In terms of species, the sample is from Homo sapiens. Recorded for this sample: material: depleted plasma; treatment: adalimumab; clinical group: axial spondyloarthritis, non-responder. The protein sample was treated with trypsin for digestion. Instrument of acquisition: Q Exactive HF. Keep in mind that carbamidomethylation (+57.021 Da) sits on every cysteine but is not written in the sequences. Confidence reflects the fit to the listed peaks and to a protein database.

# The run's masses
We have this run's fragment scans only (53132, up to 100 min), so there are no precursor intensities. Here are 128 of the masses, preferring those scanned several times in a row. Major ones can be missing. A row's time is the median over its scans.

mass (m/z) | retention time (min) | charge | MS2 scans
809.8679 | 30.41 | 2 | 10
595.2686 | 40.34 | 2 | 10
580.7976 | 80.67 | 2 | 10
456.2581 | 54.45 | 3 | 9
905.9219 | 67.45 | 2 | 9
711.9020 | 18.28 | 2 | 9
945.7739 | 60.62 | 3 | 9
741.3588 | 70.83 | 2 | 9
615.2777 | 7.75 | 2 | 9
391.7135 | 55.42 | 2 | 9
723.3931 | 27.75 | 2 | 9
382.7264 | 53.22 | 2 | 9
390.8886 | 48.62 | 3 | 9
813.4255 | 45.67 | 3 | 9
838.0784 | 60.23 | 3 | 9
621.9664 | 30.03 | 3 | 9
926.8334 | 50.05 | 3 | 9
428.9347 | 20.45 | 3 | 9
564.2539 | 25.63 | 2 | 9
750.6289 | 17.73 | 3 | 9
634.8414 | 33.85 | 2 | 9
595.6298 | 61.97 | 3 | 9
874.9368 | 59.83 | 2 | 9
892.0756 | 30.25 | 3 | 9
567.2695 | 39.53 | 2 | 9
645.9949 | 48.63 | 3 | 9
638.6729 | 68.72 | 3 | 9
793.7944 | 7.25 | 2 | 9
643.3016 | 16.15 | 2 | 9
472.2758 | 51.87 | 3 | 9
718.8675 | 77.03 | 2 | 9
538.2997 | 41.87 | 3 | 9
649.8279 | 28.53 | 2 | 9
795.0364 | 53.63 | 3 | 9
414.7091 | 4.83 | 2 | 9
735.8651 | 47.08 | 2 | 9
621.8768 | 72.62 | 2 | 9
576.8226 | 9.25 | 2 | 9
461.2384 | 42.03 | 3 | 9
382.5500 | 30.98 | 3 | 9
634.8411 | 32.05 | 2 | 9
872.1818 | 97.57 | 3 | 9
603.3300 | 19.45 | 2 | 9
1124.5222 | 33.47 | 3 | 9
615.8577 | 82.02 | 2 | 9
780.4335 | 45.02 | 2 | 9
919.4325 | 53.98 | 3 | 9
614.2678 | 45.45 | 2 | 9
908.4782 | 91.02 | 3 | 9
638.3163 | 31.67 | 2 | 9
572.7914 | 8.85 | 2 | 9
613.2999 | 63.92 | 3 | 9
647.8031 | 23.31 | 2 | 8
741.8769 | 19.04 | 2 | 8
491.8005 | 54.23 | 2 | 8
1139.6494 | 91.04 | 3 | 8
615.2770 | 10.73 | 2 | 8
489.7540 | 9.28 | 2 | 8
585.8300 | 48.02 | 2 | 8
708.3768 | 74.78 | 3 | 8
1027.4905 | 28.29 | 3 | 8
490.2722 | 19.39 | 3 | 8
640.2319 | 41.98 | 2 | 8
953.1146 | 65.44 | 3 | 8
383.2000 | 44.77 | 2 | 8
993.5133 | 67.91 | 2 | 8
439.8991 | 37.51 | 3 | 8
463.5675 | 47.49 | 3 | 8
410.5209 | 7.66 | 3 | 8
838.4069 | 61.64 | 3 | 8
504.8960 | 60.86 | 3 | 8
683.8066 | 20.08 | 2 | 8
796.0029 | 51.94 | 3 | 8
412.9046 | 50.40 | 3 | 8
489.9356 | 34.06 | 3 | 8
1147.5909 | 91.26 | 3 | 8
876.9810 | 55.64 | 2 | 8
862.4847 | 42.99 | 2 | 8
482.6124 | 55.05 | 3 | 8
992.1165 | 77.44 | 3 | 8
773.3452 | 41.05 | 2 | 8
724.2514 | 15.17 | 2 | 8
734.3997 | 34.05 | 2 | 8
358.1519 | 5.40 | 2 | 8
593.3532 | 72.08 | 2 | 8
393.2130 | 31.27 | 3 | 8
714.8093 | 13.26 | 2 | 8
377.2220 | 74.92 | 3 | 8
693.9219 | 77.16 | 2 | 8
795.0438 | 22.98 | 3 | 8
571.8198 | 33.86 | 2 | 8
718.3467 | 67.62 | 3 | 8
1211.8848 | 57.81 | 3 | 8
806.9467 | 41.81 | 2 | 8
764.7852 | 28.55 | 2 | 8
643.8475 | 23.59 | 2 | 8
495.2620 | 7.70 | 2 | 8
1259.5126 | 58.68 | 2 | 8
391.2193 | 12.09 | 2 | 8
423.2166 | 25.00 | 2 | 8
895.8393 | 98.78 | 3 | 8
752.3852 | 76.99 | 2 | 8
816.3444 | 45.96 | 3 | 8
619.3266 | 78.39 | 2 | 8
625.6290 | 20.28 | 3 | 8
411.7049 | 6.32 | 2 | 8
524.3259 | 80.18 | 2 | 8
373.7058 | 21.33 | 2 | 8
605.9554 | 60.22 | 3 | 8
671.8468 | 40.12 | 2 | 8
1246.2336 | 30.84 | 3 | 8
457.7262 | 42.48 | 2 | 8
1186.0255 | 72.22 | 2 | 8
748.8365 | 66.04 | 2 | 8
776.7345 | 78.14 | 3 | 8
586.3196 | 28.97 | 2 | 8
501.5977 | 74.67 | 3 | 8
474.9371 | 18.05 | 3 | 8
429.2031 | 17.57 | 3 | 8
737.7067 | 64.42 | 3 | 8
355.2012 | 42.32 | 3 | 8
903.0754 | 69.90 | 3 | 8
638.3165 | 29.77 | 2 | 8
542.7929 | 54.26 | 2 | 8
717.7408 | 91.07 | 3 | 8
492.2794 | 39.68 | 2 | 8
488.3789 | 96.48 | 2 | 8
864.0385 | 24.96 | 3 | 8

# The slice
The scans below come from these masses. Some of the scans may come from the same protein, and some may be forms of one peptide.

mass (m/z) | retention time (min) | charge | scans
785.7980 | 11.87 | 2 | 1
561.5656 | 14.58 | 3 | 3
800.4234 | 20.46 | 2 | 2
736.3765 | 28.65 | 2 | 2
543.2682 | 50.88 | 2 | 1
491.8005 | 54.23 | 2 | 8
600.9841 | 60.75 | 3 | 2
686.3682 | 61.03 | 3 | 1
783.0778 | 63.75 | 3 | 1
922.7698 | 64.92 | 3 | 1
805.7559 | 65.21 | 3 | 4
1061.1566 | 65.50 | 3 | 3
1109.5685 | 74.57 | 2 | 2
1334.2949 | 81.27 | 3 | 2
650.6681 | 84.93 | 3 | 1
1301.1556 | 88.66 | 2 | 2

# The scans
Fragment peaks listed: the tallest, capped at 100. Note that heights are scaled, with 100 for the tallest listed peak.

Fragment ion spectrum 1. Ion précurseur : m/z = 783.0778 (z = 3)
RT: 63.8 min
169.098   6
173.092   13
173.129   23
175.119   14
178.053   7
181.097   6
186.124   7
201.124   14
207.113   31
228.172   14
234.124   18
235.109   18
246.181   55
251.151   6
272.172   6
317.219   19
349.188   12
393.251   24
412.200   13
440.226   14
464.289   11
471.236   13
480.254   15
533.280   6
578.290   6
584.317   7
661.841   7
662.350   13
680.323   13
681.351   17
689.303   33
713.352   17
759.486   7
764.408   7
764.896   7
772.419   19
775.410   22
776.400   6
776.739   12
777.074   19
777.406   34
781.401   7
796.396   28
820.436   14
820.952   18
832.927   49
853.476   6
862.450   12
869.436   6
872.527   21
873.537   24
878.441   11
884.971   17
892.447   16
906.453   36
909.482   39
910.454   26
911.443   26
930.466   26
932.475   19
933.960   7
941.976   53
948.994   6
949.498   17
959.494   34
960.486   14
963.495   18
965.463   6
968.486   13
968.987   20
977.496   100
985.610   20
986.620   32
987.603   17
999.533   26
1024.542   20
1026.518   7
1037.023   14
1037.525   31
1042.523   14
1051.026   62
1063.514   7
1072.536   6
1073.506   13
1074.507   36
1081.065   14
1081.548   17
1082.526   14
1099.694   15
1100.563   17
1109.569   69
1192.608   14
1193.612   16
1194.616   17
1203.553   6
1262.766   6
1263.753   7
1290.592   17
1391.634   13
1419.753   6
Best match: KGYTQQLAFRQ(deam)PSSAFAAFVK at M+1
Est. probability: 90%
Source protein: Complement C3 (C3, P01024)
Matched peaks:
  977.50 b18++
  1109.57 y20++
  1051.03 b19++
  246.18 y2
  941.98 b17++
  832.93 b15++
  909.48 y9-H2O
  906.45 b16++
  777.41 precursor-NH3+++ 13C
  1037.53 b9
  910.45 y9-NH3
  999.53 y18++
  393.25 y3
  1024.54 y10
  968.99 b18-NH3++
  777.07 precursor-NH3+++
  820.95 y15++
  884.97 y16++
  949.50 y17++ 13C
  1100.56 b20++
  228.17 y2-H2O
  1042.52 b19-NH3++
  1081.07 y19++
  968.49 b18-H2O++
  349.19 b3
  776.74 precursor-H2O+++
  464.29 y4
  661.84 b11++
  186.12 b2
  764.41 y14++
  948.99 y17++
  1419.75 b12
  578.29 b5
  1072.54 y19-NH3++
  169.10 b2-NH3

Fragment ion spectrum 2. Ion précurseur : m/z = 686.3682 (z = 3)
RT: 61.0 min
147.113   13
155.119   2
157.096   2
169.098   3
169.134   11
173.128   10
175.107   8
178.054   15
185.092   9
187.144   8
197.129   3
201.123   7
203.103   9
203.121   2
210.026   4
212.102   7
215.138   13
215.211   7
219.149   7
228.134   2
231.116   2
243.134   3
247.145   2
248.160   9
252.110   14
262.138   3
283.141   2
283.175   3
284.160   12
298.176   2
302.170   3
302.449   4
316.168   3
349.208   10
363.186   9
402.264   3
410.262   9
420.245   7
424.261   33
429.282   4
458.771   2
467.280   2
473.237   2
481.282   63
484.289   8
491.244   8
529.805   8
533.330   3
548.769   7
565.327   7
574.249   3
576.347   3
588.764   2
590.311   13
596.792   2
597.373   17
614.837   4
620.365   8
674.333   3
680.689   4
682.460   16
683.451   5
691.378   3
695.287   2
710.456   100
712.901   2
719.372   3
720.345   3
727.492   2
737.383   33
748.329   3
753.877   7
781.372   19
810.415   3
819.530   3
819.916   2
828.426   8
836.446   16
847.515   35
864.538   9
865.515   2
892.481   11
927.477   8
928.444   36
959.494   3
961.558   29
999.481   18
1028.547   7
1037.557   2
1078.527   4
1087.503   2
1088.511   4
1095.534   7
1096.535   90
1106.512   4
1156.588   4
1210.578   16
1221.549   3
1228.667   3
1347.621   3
Best match: no reliable match

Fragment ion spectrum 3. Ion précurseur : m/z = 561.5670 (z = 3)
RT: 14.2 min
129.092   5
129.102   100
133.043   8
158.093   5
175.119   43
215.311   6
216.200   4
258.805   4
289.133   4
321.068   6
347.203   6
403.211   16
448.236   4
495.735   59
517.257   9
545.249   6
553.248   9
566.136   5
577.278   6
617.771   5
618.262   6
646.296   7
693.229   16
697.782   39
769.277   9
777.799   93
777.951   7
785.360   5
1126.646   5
Best match: KCCEDGMRENPMR
Est. probability: 99%
Source protein: Complement C3 (C3, P01024)
Matched peaks:
  777.80 y12++
  495.74 y8++
  175.12 y1
  697.78 y11++
  693.23 b5
  403.21 y3
  517.26 y4
  553.25 y9++
  133.04 Imm-C(cam)
  646.30 y5
  321.07 internal CC
  158.09 y1-NH3
  617.77 y10++
  289.13 b2

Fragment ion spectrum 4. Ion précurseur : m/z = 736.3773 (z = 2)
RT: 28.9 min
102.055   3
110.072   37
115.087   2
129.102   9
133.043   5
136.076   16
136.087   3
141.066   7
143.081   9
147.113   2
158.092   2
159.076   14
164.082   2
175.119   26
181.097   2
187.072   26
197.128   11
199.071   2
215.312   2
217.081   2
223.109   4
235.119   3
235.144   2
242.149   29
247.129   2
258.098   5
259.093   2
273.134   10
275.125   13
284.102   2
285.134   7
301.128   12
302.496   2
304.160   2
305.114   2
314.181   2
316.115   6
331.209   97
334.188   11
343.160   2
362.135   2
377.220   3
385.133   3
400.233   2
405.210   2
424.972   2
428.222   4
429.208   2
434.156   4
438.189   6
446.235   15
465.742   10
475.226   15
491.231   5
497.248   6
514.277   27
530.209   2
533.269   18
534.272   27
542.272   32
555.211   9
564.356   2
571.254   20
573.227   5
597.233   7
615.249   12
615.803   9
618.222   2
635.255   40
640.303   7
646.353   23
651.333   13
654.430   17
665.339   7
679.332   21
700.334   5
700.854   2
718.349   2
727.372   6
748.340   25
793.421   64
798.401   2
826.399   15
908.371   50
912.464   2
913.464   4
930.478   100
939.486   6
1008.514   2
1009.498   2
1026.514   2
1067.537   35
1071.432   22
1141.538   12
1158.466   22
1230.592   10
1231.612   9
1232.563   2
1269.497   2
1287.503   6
Best match: AAVYHHFISDGVR
Est. probability: 99%
Source protein: Complement C3 (C3, P01024)
Matched peaks:
  930.48 y8
  331.21 y3
  793.42 y7
  110.07 Imm-H
  1067.54 y9
  542.27 b5
  242.15 b3
  534.27 y9++
  514.28 a5
  175.12 y1
  646.35 y6
  679.33 b6
  533.27 y5
  136.08 Imm-Y
  826.40 b7
  446.24 y4
  651.33 a6
  275.13 internal HH
  1141.54 b10
  301.13 internal YH
  273.13 internal YH-CO
  465.74 y8++
  1230.59 y10
  615.80 y10++
  143.08 b2
  665.34 y11++
  285.13 internal HF
  438.19 internal YHH
  727.37 precursor-H2O++
  939.49 b8
  428.22 y4-H2O
  377.22 a4
  247.13 internal HH-CO
  158.09 y1-NH3
  912.46 y8-H2O
  429.21 y4-NH3
  1026.51 b9
  798.40 a7
  405.21 b4
  700.85 y12++
  115.09 a2
  314.18 y3-NH3
Probable second peptide in the scan: GEESYCICGNER/2 at m/z 737.29, with b2 187.07, y2 304.16, b3 316.12, y4 475.23, y5 635.26, y6 748.34, y7 908.37, y8 1071.43, y9 1158.47, y10 1287.50

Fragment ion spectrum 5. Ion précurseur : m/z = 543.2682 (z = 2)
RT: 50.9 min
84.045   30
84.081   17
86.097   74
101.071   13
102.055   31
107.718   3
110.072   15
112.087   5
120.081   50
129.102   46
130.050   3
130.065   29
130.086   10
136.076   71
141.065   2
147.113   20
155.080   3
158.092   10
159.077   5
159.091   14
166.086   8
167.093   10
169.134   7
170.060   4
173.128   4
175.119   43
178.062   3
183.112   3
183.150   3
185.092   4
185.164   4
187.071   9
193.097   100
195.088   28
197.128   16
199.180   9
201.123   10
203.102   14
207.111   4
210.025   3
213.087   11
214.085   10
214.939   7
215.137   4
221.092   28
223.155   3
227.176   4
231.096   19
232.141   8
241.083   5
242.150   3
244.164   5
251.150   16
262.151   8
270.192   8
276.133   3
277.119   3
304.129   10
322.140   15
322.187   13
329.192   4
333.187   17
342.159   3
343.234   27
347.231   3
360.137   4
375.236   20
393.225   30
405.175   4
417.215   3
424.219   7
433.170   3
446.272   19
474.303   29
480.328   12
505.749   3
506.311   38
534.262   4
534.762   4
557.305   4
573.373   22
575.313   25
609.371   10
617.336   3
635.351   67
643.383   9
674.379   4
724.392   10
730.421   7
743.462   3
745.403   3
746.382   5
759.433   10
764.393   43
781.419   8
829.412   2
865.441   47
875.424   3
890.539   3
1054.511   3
Best match: GYTQ(deam)Q(deam)LAFR
Est. probability: 99%
Source protein: Complement C3 (C3, P01024)
Matched peaks:
  193.10 a2
  86.10 Imm-L/I
  136.08 Imm-Y
  635.35 y5
  120.08 Imm-F
  865.44 y7
  175.12 y1
  764.39 y6
  506.31 y4
  393.23 y3
  221.09 b2
  231.10 internal TQ(deam)
  322.14 b3
  203.10 internal TQ(deam)-CO
  322.19 y2
  213.09 internal TQ(deam)-H2O
  158.09 y1-NH3
  304.13 b3-H2O
  424.22 y7-H2O++
  112.09 Imm-R-NH3
  534.76 precursor-H2O++ 13C
  360.14 internal TQ(deam)Q(deam)
  534.26 precursor-H2O++
  505.75 y8-H2O++
  433.17 b4-H2O

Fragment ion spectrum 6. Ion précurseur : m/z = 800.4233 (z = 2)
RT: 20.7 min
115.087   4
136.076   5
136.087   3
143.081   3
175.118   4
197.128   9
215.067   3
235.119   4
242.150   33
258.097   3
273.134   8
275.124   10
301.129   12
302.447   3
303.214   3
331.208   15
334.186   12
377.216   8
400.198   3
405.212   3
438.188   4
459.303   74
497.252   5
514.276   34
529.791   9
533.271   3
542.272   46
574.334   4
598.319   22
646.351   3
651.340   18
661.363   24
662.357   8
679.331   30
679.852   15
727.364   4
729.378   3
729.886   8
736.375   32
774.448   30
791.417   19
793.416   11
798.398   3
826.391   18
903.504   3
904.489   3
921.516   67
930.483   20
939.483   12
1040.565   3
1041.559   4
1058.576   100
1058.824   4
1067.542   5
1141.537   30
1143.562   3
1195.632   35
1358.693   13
Against scan 4, this peptide measures about 128.09 Da heavier. Shared peaks include scan 4's b2, b3, b4, b5, b6, b8 and b10. Moved by the same mass: scan 4's y1 to 303.21 (y2 here), y3 to 459.30 (y4 here), y4 to 574.33 (y5 here), y5 to 661.36 (y6 here), y6 to 774.45 (y7 here).
Best match: AAVYHHFISDGVRK
Est. probability: 99%
Source protein: Complement C3 (C3, P01024)
Matched peaks:
  1058.58 y9
  459.30 y4
  921.52 y8
  542.27 b5
  1195.63 y10
  514.28 a5
  242.15 b3
  679.33 b6
  774.45 y7
  1141.54 b10
  661.36 y6
  598.32 y10++
  791.42 precursor-H2O++
  651.34 a6
  679.85 y11++
  1358.69 y11
  939.48 b8
  301.13 internal YH
  275.12 internal HH
  529.79 y9++
  273.13 internal YH-CO
  377.22 a4
  136.08 Imm-Y
  574.33 y5
  115.09 a2
  727.36 b13++
  438.19 internal YHH
  903.50 y8-H2O
  143.08 b2
  405.21 b4
  904.49 y8-NH3
  400.20 internal VYH
  1040.57 y9-H2O
  303.21 y2

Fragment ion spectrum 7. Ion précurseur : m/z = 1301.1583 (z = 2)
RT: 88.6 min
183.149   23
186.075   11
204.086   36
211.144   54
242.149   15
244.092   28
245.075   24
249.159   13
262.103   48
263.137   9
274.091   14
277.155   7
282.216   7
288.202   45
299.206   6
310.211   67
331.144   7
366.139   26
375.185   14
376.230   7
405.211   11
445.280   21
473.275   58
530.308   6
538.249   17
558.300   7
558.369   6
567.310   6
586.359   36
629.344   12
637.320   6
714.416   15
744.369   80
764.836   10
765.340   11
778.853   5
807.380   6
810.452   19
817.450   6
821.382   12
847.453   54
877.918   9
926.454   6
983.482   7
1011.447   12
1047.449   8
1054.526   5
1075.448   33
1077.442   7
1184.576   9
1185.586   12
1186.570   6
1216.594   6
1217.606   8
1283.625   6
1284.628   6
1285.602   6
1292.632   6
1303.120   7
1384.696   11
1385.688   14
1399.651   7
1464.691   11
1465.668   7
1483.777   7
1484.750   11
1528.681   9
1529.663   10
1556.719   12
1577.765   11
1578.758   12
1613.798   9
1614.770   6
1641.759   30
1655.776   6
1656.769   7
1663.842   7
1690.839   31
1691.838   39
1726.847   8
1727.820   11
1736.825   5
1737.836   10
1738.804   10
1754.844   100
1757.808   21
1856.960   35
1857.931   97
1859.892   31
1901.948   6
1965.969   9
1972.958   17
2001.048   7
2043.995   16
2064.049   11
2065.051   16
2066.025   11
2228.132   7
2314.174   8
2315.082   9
Best match: KGICVADPFEVTVMQ(deam)DFFIDLR
Est. probability: 80%
Source protein: Complement C3 (C3, P01024), if the peptide is right
Matched peaks:
  1857.93 y15
  744.37 b7
  288.20 y2
  810.45 y6
  1972.96 y16
  2044.00 y17
  1385.69 y11
  629.34 b6
  1484.75 y12
  1613.80 y13
  1217.61 b11 13C
  558.30 b5
  331.14 internal GIC
  1284.63 y10
  1216.59 b11
  299.21 b3
  1292.63 precursor-NH3++
  1054.53 y8

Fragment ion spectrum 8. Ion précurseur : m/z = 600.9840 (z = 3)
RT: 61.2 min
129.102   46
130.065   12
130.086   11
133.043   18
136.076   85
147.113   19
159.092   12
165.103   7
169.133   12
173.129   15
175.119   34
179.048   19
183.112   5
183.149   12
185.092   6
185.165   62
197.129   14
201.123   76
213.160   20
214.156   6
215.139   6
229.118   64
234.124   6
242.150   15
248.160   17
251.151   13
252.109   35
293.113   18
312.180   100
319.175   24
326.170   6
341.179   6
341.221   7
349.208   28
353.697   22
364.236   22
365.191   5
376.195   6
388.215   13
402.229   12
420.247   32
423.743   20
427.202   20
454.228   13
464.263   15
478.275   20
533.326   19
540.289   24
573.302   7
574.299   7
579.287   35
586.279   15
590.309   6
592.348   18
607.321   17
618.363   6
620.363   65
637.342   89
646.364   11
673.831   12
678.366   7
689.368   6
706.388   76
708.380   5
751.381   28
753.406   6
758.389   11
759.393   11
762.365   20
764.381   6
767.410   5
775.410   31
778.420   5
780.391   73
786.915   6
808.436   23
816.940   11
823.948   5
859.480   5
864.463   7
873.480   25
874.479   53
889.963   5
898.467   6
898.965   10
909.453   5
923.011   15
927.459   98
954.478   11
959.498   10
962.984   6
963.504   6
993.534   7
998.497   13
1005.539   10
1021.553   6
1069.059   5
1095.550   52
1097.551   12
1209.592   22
Best match: VELLHNPAFCSLATTK
Est. probability: 99%
Source protein: Complement C3 (C3, P01024)
Matched peaks:
  927.46 y8
  706.39 b6
  201.12 a2
  780.39 y7
  620.36 y6
  229.12 b2
  874.48 b8
  1095.55 y10
  129.10 y1-H2O
  420.25 y4
  349.21 y3
  364.24 internal LLH
  353.70 b6++
  1209.59 y11
  478.28 internal LLHN
  147.11 y1
  533.33 y5
  133.04 Imm-C(cam)
  592.35 b5
  248.16 y2
  998.50 y9
  402.23 b7++
  673.83 y12++
  130.09 y1-NH3
  1021.55 b9
  786.92 y14++
  689.37 b6-NH3
  365.19 internal LHN
  909.45 y8-H2O

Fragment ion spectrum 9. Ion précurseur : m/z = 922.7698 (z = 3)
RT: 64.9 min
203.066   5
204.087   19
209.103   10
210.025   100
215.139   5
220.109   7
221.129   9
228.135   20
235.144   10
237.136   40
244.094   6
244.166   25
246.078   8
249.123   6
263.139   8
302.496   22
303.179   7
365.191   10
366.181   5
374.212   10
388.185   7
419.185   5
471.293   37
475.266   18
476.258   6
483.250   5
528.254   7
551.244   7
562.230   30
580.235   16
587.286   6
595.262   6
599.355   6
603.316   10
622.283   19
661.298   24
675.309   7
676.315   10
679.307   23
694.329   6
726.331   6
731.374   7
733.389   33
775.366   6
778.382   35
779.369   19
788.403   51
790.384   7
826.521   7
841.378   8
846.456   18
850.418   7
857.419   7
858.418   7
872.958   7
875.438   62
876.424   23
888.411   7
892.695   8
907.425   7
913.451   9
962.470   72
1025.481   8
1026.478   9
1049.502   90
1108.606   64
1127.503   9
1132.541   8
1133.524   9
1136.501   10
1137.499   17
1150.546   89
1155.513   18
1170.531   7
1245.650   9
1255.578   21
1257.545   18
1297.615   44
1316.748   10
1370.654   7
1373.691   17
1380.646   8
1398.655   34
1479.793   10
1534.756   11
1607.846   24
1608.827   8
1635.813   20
Best match: SGKDYAGVFSDAGLTFTSSSGQQTAQR
Est. probability: 99%
Source protein: Complement C3 (C3, P01024)
Matched peaks:
  1049.50 y10
  1150.55 y11
  962.47 y9
  875.44 y8
  788.40 y7
  1297.62 y12
  778.38 b8
  1398.66 y13
  661.30 b7-H2O
  679.31 b7
  1255.58 b13
  228.14 internal AGV
  622.28 b6
  475.27 y4
  676.32 b14-NH3++
  374.21 y3
  603.32 y5
  221.13 internal TF-CO
  1133.52 y11-NH3
  1127.50 b11
  1132.54 y11-H2O
  1380.65 y13-H2O
  858.42 y8-NH3
  731.37 y6
  388.19 b4
  857.42 y8-H2O
  907.43 b9-H2O
  551.24 b5
  850.42 b17-H2O++
  303.18 y2
  244.09 internal DAG
  249.12 internal TF
  215.14 internal LT
  203.07 internal SD

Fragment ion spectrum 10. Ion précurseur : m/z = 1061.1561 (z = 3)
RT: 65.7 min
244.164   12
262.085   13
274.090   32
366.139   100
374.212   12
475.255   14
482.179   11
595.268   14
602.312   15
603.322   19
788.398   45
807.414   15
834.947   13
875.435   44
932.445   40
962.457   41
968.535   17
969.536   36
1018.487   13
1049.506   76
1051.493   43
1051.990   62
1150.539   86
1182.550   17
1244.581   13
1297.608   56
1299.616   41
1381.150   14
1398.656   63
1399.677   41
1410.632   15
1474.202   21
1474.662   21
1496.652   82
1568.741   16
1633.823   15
Against scan 9, the neutral mass is about 415.16 Da heavier. Shared peaks include scan 9's y5, y7, y8, y9, y10, y11, y12 and y13.
Best match: CTPGSGKDYAGVFSDAGLTFTSSSGQQTAQR
Est. probability: 90%
Source protein: Complement C3 (C3, P01024)
Matched peaks:
  1150.54 y11
  1049.51 y10
  1398.66 y13
  1297.61 y12
  788.40 y7
  875.44 y8
  962.46 y9
  603.32 y5
  1568.74 y15
  475.26 y4
  262.09 b2
  374.21 y3

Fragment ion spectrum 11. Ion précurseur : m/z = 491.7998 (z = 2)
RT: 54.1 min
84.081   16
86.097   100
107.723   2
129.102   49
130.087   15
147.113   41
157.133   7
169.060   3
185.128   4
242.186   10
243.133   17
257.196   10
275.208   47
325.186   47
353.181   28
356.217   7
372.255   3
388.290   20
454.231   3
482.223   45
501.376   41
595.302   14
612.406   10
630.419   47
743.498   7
Best match: (pyro)-QGALELIKK
Est. probability: 99%
Source protein: Complement C3 (C3, P01024)
Matched peaks:
  86.10 Imm-L/I
  129.10 y1-H2O
  275.21 y2
  325.19 a4
  630.42 y5
  482.22 b5
  501.38 y4
  147.11 y1
  353.18 b4
  388.29 y3
  243.13 internal LE
  84.08 Imm-K-NH3
  130.09 y1-NH3
  595.30 b6
  242.19 internal IK
  612.41 y5-H2O
  257.20 y2-H2O
  743.50 y6
  157.13 internal AL-CO
  356.22 internal LEL
  185.13 internal AL
  169.06 b2
  372.26 y6++
  454.23 a5

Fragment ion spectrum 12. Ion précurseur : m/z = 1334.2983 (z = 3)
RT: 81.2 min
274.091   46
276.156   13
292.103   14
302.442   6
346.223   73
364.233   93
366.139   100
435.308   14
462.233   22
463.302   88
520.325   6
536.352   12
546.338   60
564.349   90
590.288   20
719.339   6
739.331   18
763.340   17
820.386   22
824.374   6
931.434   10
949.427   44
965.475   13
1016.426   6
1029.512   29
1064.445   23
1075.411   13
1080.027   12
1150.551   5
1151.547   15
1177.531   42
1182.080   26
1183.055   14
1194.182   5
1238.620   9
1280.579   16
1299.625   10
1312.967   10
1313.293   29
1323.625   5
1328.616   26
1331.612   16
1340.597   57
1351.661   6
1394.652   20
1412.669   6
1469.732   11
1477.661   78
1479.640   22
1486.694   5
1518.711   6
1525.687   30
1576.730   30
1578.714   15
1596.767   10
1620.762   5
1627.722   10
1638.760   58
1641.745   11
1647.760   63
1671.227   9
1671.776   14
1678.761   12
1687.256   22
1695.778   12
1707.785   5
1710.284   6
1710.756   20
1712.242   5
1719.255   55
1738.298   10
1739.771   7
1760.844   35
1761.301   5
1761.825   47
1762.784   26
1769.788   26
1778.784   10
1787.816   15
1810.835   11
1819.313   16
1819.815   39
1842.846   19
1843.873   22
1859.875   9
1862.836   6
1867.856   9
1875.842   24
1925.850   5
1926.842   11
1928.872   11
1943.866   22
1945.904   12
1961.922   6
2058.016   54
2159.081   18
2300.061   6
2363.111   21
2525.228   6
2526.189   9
Best match: HLIVTPSGCGEQ(deam)NMIGM(ox)TPTVIAVHYLDETEQWEK
Est. probability: 95%
Source protein: Complement C3 (C3, P01024)
Matched peaks:
  364.23 b3
  564.35 b5
  463.30 b4
  1477.66 y11
  346.22 b3-H2O
  1647.76 y13
  546.34 b5-H2O
  1638.76 b15
  1340.60 y10
  1719.26 y30++
  2058.02 y17
  1761.83 b32-NH3++
  949.43 y7
  1177.53 y9
  1819.82 y32++ 13C
  1760.84 y14
  1576.73 y12
  1525.69 b14
  1313.29 precursor-CH4SO+++ 13C
  1029.51 y17++
  1328.62 precursor-NH3+++
  1182.08 y20++
  1769.79 y31++
  1875.84 y33++
  1064.45 y8
  462.23 y3
  1943.87 b18
  820.39 y6
  1687.26 y30-CH4SO++
  1843.87 y33-CH4SO++
  2363.11 y20
  1710.76 y30-NH3++
  1394.65 b13
  590.29 y4
  1842.85 b17
  739.33 y11++
  2159.08 y18
  763.34 b14++
  1819.31 y32++
  1280.58 b12
  1151.55 b11
  435.31 a4
  965.48 b9
  276.16 y2
  1080.03 y18++
  536.35 a5
  1695.78 b16
  1678.76 b16-NH3
  1810.84 y32-NH3++
  1926.84 b18-NH3
  1641.75 b30++
  1312.97 precursor-CH4SO+++
  1238.62 y21++
  1710.28 y30-H2O++
  719.34 y5
  824.37 y13++
  1412.67 b26++
  1518.71 y26++
  1620.76 b15-H2O
  1925.85 b18-H2O
  1761.30 b32-H2O++
  1486.69 y26-CH4SO++

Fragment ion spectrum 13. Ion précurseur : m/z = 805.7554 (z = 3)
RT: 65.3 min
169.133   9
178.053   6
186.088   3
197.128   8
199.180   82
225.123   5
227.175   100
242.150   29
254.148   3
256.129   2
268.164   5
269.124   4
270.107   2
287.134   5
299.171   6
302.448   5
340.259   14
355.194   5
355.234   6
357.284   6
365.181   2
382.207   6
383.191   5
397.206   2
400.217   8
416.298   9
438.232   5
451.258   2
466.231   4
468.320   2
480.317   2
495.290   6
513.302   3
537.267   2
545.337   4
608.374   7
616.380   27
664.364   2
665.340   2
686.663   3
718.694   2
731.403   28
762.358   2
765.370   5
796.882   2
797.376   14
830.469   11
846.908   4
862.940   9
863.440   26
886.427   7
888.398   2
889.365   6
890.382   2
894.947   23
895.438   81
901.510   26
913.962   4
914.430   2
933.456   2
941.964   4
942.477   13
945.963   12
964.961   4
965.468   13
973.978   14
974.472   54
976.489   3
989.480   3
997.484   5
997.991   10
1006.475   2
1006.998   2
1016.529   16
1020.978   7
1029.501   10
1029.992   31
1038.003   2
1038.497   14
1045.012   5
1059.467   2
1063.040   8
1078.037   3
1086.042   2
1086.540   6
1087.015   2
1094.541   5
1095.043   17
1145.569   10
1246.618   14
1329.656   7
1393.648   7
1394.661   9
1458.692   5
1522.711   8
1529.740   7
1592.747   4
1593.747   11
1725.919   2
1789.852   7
Best match: ILLQGTPVAQ(deam)M(ox)TEDAVDAERLK
Est. probability: 98%
Source protein: Complement C3 (C3, P01024)
Matched peaks:
  227.18 b2
  199.18 a2
  895.44 y16++
  974.47 y18++
  1029.99 y19-NH3++
  242.15 internal LQ
  731.40 y6
  616.38 y5
  863.44 y16-CH4SO++
  901.51 y8
  1095.04 y20++
  1016.53 y9
  1246.62 y11
  340.26 b3
  1038.50 y19++
  797.38 y14++
  965.47 y18-H2O++
  945.96 y17++
  830.47 y7
  1593.75 y14
  1029.50 y19-H2O++
  1145.57 y10
  169.13 internal PV-CO
  1394.66 y12 13C
  416.30 y3
  1063.04 y20-CH4SO++
  197.13 internal PV
  1522.71 y13
  400.22 internal LQGT
  1329.66 y12-CH4SO
  1529.74 y14-CH4SO
  1789.85 y16
  1393.65 y12
  886.43 y16-H2O++
  608.37 b6-H2O
  355.23 internal LLQ
  299.17 internal LQG
  1086.54 y20-NH3++
  765.37 y14-CH4SO++
  268.16 internal PVA
  287.13 internal QGT
  913.96 y17-CH4SO++
  846.91 y15++
  545.34 y4
  269.12 internal QGT-H2O
  186.09 internal QG
  1086.04 y20-H2O++
  397.21 internal PVAQ(deam)
  468.32 b4
  451.26 y8++
  256.13 internal GTP

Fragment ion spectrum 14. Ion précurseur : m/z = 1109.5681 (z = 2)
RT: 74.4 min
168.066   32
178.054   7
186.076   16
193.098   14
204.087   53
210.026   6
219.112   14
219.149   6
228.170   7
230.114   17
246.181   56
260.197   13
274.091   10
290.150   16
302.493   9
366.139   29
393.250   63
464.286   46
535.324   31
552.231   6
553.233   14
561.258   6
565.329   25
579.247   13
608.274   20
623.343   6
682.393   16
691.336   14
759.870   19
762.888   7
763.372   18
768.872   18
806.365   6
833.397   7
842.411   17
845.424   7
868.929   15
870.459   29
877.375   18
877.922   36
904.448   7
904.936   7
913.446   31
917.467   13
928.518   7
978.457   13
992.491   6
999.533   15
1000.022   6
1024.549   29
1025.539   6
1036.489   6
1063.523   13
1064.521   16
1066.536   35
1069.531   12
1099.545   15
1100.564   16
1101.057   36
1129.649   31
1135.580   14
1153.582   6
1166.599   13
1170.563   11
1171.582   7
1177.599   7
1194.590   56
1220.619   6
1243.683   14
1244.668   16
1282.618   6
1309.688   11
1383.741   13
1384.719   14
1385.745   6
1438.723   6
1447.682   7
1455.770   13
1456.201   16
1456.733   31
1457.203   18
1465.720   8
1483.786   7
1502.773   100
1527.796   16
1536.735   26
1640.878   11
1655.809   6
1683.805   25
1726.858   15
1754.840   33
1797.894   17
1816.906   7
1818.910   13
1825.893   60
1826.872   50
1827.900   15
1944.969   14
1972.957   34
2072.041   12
Best match: GYTQQLAFRQ(deam)PSSAFAAFVK
Est. probability: 85%
Source protein: Complement C3 (C3, P01024)
Matched peaks:
  393.25 y3
  1825.89 b17
  246.18 y2
  1194.59 b10
  464.29 y4
  877.92 b16++
  1101.06 precursor-NH3++
  1972.96 b18
  1754.84 b16
  913.45 b17++
  535.32 y5
  1456.73 y13
  1024.55 y10
  1536.74 b14
  1683.81 b15
  759.87 b14-H2O++
  768.87 b14++
  842.41 b15++
  1797.89 a17
  230.11 internal TQ
  1527.80 y14
  290.15 internal AFA
  682.39 y6
  1100.56 precursor-H2O++
  999.53 y18++
  868.93 b16-H2O++
  1726.86 a16
  219.11 internal AF
  1135.58 y11-H2O
  193.10 a2
  691.34 b6
  1944.97 a18
  978.46 b18-NH3++
  1166.60 a10
  2072.04 b19
  1640.88 y15
  1309.69 y12
  1465.72 b13
  228.17 y2-H2O
  904.94 b17-NH3++
  904.45 b17-H2O++
  1447.68 b13-H2O
  833.40 b15-H2O++
  1438.72 y13-H2O
  1655.81 a15
  1153.58 y11

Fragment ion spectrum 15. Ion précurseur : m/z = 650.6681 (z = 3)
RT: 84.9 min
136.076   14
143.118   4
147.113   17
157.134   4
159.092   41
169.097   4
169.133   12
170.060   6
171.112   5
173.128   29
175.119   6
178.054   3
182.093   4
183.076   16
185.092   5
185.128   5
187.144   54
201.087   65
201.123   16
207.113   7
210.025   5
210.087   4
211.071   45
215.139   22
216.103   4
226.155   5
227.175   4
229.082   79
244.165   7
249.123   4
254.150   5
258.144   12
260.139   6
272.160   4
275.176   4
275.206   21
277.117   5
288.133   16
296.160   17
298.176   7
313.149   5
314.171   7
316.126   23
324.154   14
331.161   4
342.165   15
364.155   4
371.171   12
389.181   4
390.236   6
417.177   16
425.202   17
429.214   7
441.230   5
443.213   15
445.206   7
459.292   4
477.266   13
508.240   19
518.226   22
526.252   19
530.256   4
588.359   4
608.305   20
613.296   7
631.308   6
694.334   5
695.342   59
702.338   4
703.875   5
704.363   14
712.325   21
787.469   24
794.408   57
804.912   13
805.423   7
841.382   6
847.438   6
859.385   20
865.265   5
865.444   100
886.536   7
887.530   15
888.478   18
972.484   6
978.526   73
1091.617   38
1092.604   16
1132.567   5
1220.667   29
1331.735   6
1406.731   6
Best match: (+26)-DSITTWEILAVSMSDKK
Est. probability: 90%
Source protein: Complement C3 (C3, P01024)
Matched peaks:
  865.44 y8
  229.08 b2
  978.53 y9
  201.09 a2
  695.34 y6
  794.41 y7
  187.14 internal IT-CO
  211.07 b2-H2O
  159.09 Imm-W
  1091.62 y10
  1220.67 y11
  173.13 internal SI-CO
  316.13 internal WE
  518.23 internal TTWE
  215.14 internal IT
  712.33 b6-H2O
  275.21 y2
  608.31 y5
  859.39 b7
  526.25 b5-H2O
  147.11 y1
  425.20 b4-H2O
  201.12 internal SI
  417.18 internal TWE
  288.13 internal TW
  342.17 b3
  443.21 b4
  324.15 b3-H2O
  477.27 y4
  804.91 y14++
  258.14 internal AVS
  371.17 internal TTW-H2O
  429.21 internal WEI
  314.17 a3
  841.38 b7-H2O
  260.14 internal TW-CO
  1406.73 y12
  847.44 y8-H2O
  390.24 y3
  313.15 internal SDK-H2O
  185.13 internal LA
  703.88 y12++
  171.11 internal AV
  227.18 internal IL
  389.18 internal TTW
  331.16 internal SDK
  143.12 internal AV-CO
  157.13 internal LA-CO

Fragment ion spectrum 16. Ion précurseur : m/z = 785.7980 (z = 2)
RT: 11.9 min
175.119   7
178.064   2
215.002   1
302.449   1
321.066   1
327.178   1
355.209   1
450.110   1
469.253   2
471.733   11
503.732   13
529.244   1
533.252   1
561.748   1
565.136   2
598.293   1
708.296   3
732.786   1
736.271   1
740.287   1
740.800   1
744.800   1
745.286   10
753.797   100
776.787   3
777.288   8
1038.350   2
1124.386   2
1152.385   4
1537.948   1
Best match: CCEDGMRENPM(ox)R
Est. probability: 99%
Source protein: Complement C3 (C3, P01024)
Matched peaks:
  753.80 precursor-CH4SO++
  503.73 y8++
  471.73 y8-CH4SO++
  777.29 precursor-NH3++
  175.12 y1
  1152.39 b9
  776.79 precursor-H2O++
  565.14 b4
  1124.39 a9
  469.25 y4-CH4SO
  1038.35 b8
  598.29 y5-CH4SO
  533.25 y4
  321.07 b2
  450.11 b3
  355.21 y3-CH4SO

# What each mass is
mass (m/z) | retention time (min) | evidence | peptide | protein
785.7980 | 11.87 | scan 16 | CCEDGMRENPM(ox)R | C3
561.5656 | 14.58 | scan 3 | KCCEDGMRENPMR | C3
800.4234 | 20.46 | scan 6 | AAVYHHFISDGVRK | C3
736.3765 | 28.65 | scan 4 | AAVYHHFISDGVR | C3
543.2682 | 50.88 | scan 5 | GYTQ(deam)Q(deam)LAFR | C3
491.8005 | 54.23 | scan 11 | (pyro)-QGALELIKK | C3
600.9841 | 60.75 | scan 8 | VELLHNPAFCSLATTK | C3
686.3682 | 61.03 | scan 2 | not assigned | -
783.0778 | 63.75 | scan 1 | KGYTQQLAFRQ(deam)PSSAFAAFVK at M+1 | C3
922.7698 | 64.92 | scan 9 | SGKDYAGVFSDAGLTFTSSSGQQTAQR | C3
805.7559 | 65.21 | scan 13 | ILLQGTPVAQ(deam)M(ox)TEDAVDAERLK | C3
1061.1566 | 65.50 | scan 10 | CTPGSGKDYAGVFSDAGLTFTSSSGQQTAQR | C3
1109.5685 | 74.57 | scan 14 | GYTQQLAFRQ(deam)PSSAFAAFVK | C3
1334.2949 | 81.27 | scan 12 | HLIVTPSGCGEQ(deam)NMIGM(ox)TPTVIAVHYLDETEQWEK | C3
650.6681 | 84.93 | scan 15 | (+26)-DSITTWEILAVSMSDKK | C3
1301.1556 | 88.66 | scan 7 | KGICVADPFEVTVMQ(deam)DFFIDLR (uncertain) | C3, if the peptide is right

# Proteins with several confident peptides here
- Scans 1, 3, 4, 5, 6, 8, 9, 10, 11, 12, 13, 14, 15 and 16: 14 peptides of Complement C3 (C3, P01024). These scans cover residues 627-657, 692-704, 797-813, 864-879, 914-927, 980-1036 and 1043-1071 of its 1663 residues. Scan 7 may belong here too.